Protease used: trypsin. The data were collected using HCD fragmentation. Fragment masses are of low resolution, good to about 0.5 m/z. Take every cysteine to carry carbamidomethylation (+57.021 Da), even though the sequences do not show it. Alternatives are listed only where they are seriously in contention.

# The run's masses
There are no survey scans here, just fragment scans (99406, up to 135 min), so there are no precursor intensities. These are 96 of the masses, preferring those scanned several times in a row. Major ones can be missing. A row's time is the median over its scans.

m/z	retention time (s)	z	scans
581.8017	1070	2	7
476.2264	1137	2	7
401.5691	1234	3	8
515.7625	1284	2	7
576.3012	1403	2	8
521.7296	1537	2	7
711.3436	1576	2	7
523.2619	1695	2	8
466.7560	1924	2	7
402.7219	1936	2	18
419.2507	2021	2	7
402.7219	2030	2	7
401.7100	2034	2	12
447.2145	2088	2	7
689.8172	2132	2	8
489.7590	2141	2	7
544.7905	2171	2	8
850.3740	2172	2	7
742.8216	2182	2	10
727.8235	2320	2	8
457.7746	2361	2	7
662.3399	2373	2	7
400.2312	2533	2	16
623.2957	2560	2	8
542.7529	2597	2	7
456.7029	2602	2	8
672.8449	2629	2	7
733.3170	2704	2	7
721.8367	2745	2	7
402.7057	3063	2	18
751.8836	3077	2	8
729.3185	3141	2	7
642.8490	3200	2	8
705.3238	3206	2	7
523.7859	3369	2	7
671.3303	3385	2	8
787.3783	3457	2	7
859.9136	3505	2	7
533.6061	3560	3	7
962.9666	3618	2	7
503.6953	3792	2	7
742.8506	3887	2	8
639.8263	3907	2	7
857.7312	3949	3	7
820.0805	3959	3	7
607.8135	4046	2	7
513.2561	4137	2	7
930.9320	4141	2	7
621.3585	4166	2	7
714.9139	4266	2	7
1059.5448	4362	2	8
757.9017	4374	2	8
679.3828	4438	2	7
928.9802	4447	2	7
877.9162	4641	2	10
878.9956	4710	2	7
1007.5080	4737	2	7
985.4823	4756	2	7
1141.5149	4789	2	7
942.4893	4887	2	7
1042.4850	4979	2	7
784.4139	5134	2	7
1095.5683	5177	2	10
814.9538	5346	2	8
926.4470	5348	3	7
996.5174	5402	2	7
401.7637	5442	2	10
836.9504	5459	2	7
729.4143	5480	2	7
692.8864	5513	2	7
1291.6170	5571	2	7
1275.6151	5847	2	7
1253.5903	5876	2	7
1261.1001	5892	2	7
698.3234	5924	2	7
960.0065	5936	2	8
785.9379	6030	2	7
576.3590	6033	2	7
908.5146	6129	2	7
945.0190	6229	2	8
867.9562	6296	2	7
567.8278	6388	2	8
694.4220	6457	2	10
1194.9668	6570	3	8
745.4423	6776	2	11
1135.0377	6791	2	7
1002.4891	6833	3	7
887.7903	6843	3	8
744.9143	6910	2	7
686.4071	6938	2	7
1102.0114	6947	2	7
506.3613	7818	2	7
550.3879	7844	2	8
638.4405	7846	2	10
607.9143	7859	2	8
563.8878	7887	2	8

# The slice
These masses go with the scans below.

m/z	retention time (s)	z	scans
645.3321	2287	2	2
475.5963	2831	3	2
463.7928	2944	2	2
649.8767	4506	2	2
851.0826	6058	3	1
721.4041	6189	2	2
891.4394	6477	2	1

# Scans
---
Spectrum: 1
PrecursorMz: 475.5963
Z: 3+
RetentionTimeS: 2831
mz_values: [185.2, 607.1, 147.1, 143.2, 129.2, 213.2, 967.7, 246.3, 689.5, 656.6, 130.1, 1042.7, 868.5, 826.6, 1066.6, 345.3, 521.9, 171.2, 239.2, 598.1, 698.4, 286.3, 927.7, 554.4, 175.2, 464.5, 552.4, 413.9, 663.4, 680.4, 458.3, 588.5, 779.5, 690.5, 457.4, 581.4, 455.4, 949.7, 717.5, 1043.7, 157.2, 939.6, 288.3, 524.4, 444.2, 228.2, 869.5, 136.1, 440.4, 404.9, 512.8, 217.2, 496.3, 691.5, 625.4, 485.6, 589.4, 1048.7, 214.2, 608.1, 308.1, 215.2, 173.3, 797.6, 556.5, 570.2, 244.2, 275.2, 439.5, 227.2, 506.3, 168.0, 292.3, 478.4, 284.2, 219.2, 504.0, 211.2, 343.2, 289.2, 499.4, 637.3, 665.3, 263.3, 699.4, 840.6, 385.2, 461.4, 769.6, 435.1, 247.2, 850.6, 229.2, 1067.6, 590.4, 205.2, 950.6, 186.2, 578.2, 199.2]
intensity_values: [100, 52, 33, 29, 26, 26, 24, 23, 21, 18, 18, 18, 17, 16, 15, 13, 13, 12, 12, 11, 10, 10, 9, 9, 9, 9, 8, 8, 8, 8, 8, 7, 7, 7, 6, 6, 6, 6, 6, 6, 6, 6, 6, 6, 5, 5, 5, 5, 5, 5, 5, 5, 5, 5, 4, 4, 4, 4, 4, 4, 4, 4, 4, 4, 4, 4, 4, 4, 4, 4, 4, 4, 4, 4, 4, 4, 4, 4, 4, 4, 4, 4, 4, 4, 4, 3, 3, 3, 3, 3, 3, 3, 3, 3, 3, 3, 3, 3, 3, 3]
Best match: LVGIDTHTNEVVK
Probability: 0.99
What each peak is:
- 129.2: y1-H2O
- 147.1: y1
- 185.2: a2
- 213.2: b2
- 246.3: y2
- 345.3: y3 or y6²⁺
- 413.9: y7²⁺
- 464.5: y8²⁺
- 521.9: y9²⁺
- 588.5: y5
- 598.1: y11-H2O²⁺
- 607.1: y11²⁺
- 656.6: y12²⁺
- 689.5: y6
- 690.5: y6 iso1
- 826.6: y7
- 927.7: y8
- 1042.7: y9
- 1043.7: y9 iso1

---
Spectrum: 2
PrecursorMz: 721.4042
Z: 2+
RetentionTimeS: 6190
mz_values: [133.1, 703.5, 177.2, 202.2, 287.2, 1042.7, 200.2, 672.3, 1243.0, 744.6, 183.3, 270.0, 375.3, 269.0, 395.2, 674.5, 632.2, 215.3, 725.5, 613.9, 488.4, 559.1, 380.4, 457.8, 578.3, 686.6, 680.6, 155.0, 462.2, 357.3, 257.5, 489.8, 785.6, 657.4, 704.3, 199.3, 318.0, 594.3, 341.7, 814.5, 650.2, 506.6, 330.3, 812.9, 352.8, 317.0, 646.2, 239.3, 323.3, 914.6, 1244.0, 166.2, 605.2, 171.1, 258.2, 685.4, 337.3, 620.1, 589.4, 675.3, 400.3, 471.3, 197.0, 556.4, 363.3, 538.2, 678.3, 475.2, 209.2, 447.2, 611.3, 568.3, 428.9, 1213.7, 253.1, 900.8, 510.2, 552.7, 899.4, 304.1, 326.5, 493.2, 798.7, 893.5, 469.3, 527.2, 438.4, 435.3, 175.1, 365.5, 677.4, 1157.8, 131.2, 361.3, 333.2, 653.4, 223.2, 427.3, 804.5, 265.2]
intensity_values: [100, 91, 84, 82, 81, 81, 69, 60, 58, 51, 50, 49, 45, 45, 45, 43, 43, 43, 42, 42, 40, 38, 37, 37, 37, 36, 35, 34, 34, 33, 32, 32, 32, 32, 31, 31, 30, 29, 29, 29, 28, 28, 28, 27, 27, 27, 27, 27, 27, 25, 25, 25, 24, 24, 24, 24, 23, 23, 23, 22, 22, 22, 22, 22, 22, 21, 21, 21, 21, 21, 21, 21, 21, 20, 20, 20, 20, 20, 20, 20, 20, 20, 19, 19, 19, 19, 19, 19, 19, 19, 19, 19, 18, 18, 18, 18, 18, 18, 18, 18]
Best match: AQSLQELLALAER
Probability: 0.99
What each peak is:
- 175.1: y1
- 200.2: b2
- 287.2: b3
- 304.1: y2
- 375.3: y3
- 400.3: b4
- 457.8: y8²⁺
- 488.4: y4
- 657.4: b6
- 672.3: y6
- 785.6: y7
- 914.6: y8
- 1042.7: y9

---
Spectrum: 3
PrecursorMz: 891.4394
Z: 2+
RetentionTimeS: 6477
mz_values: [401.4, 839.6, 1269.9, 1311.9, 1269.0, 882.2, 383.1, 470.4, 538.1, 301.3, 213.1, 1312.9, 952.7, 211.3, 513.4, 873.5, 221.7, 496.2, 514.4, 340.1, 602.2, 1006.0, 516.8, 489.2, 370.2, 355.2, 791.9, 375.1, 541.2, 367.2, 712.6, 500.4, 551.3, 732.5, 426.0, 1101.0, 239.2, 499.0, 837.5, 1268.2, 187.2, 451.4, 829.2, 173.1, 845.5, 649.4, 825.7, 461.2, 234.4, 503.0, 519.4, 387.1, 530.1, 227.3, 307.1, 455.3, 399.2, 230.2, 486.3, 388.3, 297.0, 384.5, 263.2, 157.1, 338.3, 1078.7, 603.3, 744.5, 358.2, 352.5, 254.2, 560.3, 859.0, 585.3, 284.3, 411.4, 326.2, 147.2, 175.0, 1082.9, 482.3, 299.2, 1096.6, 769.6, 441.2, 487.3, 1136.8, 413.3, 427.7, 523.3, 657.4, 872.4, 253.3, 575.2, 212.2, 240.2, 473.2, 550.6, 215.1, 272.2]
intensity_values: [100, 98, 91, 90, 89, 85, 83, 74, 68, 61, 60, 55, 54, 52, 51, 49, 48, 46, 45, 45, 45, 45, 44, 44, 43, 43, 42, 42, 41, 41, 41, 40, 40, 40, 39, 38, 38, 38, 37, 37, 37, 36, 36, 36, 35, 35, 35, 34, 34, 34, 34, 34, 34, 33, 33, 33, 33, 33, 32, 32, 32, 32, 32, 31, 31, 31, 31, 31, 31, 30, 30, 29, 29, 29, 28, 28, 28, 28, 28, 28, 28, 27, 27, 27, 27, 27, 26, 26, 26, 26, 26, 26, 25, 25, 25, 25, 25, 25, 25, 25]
Best match: APDADPFDIPIELPRD at M+1
Probability: 0.55
What each peak is:
- 272.2: y2-H2O
- 284.3: b3
- 355.2: b4
- 387.1: y3
- 470.4: b5
- 482.3: y4-H2O
- 500.4: y4
- 839.6: y7
- 882.2: precursor-H2O²⁺
- 952.7: y8
- 1311.9: y11
- 1312.9: y11 iso1

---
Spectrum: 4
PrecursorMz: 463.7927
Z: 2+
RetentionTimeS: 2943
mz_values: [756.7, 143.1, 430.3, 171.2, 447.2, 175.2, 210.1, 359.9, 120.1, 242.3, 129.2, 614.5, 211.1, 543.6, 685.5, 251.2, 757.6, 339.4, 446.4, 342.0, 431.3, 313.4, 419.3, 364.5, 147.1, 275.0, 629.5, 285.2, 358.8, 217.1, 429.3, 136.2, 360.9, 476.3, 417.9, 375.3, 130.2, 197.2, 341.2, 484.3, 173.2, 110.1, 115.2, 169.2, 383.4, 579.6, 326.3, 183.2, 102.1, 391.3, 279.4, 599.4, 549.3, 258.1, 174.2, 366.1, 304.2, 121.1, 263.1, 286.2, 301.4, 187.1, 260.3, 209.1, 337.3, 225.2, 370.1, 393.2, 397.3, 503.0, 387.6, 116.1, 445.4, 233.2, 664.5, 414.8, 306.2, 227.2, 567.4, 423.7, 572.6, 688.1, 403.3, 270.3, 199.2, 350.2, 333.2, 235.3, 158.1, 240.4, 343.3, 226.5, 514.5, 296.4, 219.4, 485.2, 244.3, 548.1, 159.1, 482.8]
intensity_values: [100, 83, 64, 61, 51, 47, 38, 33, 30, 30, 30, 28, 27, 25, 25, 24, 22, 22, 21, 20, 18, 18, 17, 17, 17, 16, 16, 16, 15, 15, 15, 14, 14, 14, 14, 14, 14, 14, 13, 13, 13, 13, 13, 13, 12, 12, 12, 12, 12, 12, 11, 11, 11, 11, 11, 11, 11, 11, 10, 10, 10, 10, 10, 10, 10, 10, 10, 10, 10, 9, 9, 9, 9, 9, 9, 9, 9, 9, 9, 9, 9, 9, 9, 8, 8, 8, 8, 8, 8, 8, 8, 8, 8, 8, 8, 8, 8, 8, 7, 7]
Best match: AVAAALGVVR
Probability: 0.99
What each peak is:
- 143.1: a2
- 158.1: y1-NH3
- 171.2: b2
- 175.2: y1
- 242.3: b3
- 285.2: a4
- 313.4: b4
- 430.3: y4
- 431.3: y4 iso1
- 614.5: y6
- 685.5: y7
- 756.7: y8
- 757.6: y8 iso1

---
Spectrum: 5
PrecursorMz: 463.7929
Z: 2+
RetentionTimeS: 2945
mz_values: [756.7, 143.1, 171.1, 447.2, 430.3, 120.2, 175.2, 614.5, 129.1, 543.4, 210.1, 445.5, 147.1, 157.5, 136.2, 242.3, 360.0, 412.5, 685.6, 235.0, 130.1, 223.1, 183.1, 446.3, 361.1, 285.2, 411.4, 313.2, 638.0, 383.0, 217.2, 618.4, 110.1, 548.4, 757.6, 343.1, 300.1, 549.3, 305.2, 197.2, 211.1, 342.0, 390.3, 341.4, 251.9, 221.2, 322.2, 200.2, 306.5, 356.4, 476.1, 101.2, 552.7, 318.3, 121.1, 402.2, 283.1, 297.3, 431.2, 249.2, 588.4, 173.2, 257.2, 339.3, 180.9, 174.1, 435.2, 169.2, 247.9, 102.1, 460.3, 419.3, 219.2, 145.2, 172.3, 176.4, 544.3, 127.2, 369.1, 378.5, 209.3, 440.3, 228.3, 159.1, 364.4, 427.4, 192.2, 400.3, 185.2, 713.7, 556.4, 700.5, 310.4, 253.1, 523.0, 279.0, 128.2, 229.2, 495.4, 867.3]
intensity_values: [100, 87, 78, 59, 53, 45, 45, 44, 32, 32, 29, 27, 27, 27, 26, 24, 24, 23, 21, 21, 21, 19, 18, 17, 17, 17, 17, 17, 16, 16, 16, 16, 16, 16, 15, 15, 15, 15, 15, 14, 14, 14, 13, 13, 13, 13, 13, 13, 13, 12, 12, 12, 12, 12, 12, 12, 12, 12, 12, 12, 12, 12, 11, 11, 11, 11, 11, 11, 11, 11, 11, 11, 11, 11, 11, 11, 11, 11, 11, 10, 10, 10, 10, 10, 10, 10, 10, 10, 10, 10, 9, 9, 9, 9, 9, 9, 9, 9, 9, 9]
Same precursor as scan 4 and at about the same time. Recurring here: scan 4's b2, b3, b4, y1, y4, y6, y7 and y8.
Best match: AVAAALGVVR
Probability: 0.99
What each peak is:
- 143.1: a2
- 171.1: b2
- 175.2: y1
- 242.3: b3
- 313.2: b4
- 430.3: y4
- 431.2: y4 iso1
- 543.4: y5
- 544.3: y5 iso1
- 614.5: y6
- 685.6: y7
- 756.7: y8
- 757.6: y8 iso1

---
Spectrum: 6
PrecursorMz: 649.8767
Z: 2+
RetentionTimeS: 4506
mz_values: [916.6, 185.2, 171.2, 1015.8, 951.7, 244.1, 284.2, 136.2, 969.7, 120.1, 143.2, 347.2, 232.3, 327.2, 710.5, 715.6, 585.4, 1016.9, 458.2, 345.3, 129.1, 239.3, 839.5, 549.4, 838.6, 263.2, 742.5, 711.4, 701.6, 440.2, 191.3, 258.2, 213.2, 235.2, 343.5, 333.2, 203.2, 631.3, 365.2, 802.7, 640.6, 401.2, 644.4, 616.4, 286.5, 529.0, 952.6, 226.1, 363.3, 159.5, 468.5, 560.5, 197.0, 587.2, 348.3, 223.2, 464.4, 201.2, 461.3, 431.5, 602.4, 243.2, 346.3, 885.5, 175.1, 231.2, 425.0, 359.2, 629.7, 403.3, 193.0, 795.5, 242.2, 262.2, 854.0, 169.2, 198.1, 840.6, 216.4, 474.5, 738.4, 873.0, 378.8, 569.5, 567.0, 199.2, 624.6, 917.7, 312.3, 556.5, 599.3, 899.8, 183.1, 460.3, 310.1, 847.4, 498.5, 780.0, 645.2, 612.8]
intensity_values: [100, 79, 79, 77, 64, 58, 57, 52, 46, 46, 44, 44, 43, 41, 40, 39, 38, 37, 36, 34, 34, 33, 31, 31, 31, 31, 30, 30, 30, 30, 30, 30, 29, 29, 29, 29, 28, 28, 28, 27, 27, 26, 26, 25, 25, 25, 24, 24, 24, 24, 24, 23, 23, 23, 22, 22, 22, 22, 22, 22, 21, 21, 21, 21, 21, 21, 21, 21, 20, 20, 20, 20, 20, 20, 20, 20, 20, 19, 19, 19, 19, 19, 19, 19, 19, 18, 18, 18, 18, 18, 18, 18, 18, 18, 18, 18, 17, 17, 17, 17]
Best match: VAIVNSAWITPK
Probability: 0.99
What each peak is:
- 129.1: y1-H2O
- 143.2: a2
- 171.2: b2
- 226.1: y2-H2O
- 244.1: y2
- 284.2: b3
- 345.3: y3
- 365.2: b4-H2O
- 458.2: y4
- 644.4: y5
- 715.6: y6
- 802.7: y7
- 916.6: y8
- 917.7: y8 iso1
- 1015.8: y9
- 1016.9: y9 iso1

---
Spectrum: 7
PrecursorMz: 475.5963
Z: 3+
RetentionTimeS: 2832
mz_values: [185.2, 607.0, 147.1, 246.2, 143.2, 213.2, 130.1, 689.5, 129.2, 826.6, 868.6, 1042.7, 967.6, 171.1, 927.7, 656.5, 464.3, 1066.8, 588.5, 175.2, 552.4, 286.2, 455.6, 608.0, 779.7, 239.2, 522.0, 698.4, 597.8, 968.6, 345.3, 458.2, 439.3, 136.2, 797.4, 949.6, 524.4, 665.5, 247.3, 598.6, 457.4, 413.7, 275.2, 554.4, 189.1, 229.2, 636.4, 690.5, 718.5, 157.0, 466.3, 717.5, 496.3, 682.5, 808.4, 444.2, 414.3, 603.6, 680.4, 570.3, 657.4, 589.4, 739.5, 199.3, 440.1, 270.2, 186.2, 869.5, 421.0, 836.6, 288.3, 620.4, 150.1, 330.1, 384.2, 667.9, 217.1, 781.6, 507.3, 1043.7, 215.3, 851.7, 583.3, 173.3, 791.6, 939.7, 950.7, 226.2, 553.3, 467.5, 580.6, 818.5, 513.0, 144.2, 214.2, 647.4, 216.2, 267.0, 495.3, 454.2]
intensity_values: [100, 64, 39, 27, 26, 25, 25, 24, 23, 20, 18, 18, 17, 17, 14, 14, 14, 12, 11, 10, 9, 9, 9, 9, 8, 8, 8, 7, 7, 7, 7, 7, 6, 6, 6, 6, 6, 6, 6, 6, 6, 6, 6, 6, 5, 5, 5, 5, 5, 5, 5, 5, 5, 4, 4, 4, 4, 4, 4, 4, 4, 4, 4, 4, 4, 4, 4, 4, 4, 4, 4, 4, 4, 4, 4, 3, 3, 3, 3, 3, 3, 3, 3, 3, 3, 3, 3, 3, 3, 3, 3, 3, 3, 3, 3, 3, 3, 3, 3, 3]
Same precursor as scan 1 and at about the same time. Recurring here: that scan's y5, y6, y7, y8, y8²⁺, y9, y11²⁺ and y12²⁺.
Best match: LVGIDTHTNEVVK
Probability: 0.99
What each peak is:
- 129.2: y1-H2O
- 130.1: y1-NH3
- 147.1: y1
- 185.2: a2
- 213.2: b2
- 246.2: y2
- 455.6: y8-H2O²⁺
- 464.3: y8²⁺
- 588.5: y5
- 589.4: y5 iso1
- 607.0: y11²⁺
- 656.5: y12²⁺
- 689.5: y6
- 690.5: y6 iso1
- 826.6: y7
- 927.7: y8
- 1042.7: y9
- 1043.7: y9 iso1

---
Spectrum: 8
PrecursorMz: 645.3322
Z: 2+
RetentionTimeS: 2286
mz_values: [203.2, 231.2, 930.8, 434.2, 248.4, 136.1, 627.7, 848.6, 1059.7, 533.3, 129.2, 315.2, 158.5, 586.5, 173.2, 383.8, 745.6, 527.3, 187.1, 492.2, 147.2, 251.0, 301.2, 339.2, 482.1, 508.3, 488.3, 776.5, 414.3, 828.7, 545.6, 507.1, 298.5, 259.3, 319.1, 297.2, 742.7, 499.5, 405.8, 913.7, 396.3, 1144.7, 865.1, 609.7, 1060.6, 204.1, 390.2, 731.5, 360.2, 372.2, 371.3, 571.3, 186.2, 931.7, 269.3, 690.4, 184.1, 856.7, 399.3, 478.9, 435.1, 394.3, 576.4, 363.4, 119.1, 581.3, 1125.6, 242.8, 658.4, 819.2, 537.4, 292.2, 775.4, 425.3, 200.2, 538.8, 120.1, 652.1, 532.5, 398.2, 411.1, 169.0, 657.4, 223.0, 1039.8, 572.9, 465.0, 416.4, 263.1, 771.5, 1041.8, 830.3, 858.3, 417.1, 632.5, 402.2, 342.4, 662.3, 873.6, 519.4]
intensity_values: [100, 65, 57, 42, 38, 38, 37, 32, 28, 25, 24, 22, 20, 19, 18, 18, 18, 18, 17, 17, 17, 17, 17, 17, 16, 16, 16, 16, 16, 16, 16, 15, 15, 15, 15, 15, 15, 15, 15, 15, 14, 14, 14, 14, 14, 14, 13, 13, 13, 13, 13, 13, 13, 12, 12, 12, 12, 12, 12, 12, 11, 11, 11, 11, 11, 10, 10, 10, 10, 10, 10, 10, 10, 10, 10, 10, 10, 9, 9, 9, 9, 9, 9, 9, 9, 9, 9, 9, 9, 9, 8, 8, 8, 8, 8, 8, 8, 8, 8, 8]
Best match: TEEGQVIVADTK
Probability: 0.98
What each peak is:
- 129.2: y1-H2O
- 147.2: y1
- 203.2: a2
- 231.2: b2
- 248.4: y2
- 342.4: b3-H2O
- 360.2: b3
- 363.4: y3
- 399.3: b4-H2O
- 434.2: y4
- 435.1: y4 iso1
- 527.3: b5-H2O
- 533.3: y5
- 745.6: y7
- 856.7: b8 or y8-NH3
- 873.6: y8
- 930.8: y9
- 931.7: y9 iso1
- 1059.7: y10
- 1060.6: y10 iso1
- 1125.6: b11-H2O

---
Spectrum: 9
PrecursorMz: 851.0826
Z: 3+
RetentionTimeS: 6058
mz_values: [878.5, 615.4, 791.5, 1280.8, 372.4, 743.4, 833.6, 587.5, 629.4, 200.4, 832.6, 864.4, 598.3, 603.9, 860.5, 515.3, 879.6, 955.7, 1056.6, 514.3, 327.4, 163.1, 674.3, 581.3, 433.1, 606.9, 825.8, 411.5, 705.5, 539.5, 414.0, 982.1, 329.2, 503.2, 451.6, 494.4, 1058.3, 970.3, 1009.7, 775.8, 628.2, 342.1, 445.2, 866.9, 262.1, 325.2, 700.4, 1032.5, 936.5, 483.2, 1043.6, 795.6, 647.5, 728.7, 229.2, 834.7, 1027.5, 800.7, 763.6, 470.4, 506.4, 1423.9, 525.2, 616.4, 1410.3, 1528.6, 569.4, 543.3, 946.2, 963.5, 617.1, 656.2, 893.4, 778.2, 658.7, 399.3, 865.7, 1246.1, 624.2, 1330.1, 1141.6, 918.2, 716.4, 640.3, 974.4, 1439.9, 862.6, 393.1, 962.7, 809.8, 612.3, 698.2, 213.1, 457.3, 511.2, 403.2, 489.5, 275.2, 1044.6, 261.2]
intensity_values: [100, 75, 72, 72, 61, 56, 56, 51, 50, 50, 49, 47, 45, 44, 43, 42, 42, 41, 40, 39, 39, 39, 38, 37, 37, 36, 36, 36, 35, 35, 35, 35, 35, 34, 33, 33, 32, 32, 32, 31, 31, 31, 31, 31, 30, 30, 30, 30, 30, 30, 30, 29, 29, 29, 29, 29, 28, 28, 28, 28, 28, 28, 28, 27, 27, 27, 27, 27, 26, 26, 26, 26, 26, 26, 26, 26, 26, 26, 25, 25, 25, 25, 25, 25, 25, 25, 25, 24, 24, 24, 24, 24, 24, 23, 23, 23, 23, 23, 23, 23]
Best match: unidentified

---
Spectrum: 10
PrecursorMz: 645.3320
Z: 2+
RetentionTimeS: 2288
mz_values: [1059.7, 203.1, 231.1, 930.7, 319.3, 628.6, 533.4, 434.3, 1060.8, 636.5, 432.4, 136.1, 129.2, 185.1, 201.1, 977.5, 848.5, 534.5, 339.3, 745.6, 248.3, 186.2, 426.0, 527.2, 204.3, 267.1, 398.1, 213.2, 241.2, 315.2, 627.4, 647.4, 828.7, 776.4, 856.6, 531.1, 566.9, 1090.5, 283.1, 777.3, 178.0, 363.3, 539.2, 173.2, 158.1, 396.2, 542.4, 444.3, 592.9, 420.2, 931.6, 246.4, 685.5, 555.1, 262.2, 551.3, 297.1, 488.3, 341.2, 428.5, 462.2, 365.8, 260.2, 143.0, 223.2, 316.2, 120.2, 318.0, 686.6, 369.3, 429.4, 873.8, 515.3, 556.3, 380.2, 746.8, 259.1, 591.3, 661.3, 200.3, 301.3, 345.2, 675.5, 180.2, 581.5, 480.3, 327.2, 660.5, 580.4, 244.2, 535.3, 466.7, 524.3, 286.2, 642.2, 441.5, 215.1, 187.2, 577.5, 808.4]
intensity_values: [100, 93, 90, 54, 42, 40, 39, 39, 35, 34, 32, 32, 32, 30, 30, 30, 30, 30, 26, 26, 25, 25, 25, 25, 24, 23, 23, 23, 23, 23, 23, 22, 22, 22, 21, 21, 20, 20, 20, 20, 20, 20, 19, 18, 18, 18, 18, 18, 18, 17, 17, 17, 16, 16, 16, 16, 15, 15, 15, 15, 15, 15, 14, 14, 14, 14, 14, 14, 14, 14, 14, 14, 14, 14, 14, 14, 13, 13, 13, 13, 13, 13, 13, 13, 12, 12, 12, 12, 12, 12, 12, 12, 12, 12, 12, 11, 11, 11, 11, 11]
Same precursor as scan 8 and at about the same time. Recurring here: scan 8's b2, y2, y3, y4, y5, y7, y9 and y10.
Best match: TEEGQVIVADTK
Probability: 0.99
What each peak is:
- 129.2: y1-H2O
- 203.1: a2
- 213.2: b2-H2O
- 231.1: b2
- 248.3: y2
- 345.2: y3-H2O
- 363.3: y3
- 434.3: y4
- 533.4: y5
- 636.5: precursor-H2O²⁺
- 745.6: y7
- 746.8: y7 iso1
- 856.6: b8
- 930.7: y9
- 931.6: y9 iso1
- 1059.7: y10
- 1060.8: y10 iso1

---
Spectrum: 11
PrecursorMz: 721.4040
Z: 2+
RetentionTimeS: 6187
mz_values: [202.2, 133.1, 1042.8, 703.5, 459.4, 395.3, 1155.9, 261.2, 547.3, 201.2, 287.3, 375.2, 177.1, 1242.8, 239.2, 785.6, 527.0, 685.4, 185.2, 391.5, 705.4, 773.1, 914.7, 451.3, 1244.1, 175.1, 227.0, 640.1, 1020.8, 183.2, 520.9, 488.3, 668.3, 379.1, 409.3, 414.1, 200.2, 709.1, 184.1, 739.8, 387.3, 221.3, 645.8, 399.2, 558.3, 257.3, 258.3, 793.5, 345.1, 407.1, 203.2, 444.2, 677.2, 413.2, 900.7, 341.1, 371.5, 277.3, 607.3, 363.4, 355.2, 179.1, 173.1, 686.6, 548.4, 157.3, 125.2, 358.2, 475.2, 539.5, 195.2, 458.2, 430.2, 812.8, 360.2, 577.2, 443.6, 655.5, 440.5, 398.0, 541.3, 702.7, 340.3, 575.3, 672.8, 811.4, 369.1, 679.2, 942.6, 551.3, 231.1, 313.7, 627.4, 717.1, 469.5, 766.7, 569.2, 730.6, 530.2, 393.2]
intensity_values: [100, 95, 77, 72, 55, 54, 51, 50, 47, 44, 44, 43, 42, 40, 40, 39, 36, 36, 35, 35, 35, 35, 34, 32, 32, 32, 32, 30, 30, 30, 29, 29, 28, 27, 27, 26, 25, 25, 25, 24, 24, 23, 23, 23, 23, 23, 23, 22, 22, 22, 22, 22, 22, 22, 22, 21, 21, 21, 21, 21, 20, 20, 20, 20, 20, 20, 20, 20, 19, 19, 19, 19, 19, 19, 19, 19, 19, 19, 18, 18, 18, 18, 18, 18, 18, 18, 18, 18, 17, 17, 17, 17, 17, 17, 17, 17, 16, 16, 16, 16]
The same precursor as scan 2 and at about the same time. The peaks in common include that scan's b3, y1, y3, y4, y7, y8, y8²⁺ and y9.
Best match: AQSLQELLALAER
Probability: 0.99
What each peak is:
- 157.3: y1-H2O
- 175.1: y1
- 183.2: b2-NH3
- 200.2: b2
- 287.3: b3
- 375.2: y3
- 458.2: y8²⁺
- 488.3: y4
- 655.5: y6-NH3
- 785.6: y7
- 914.7: y8
- 1042.8: y9
- 1155.9: y10
- 1242.8: y11

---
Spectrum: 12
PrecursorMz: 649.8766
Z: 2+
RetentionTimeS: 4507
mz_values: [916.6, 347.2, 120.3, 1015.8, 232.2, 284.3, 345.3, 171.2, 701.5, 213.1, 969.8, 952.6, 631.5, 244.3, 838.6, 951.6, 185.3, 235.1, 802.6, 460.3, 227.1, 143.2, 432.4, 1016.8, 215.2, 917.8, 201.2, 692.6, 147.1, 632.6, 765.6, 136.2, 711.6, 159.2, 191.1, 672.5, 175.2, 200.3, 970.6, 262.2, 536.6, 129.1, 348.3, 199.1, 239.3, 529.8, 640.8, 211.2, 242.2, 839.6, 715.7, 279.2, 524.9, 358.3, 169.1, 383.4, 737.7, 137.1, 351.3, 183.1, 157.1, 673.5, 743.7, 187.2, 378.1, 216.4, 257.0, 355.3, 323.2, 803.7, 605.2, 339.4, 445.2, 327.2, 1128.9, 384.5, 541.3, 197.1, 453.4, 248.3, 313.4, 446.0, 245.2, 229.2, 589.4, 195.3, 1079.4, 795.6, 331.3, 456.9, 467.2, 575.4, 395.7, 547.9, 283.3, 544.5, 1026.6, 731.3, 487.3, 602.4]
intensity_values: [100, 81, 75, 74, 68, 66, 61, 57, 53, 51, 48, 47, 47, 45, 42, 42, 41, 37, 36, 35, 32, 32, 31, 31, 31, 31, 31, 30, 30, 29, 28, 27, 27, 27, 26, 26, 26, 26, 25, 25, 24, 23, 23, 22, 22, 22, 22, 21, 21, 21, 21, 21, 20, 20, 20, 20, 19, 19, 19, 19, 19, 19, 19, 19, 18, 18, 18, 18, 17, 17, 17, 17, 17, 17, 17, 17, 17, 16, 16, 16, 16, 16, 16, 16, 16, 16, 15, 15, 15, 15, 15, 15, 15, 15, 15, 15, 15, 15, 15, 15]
The same precursor as scan 6 and at about the same time. Shared peaks include scan 6's b2, b3, y2, y3, y7, y8 and y9.
Best match: VAIVNSAWITPK
Probability: 0.99
What each peak is:
- 143.2: a2
- 147.1: y1
- 159.2: imm W
- 171.2: b2
- 244.3: y2
- 284.3: b3
- 345.3: y3
- 355.3: a4
- 358.3: y6²⁺
- 383.4: b4
- 802.6: y7
- 803.7: y7 iso1
- 916.6: y8
- 917.8: y8 iso1
- 1015.8: y9
- 1016.8: y9 iso1
- 1128.9: y10

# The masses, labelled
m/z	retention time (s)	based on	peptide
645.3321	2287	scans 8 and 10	TEEGQVIVADTK
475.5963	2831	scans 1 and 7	LVGIDTHTNEVVK
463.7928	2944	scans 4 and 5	AVAAALGVVR
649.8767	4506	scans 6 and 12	VAIVNSAWITPK
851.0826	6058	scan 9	unassigned
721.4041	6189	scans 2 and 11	AQSLQELLALAER
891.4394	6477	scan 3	APDADPFDIPIELPRD at M+1 (uncertain)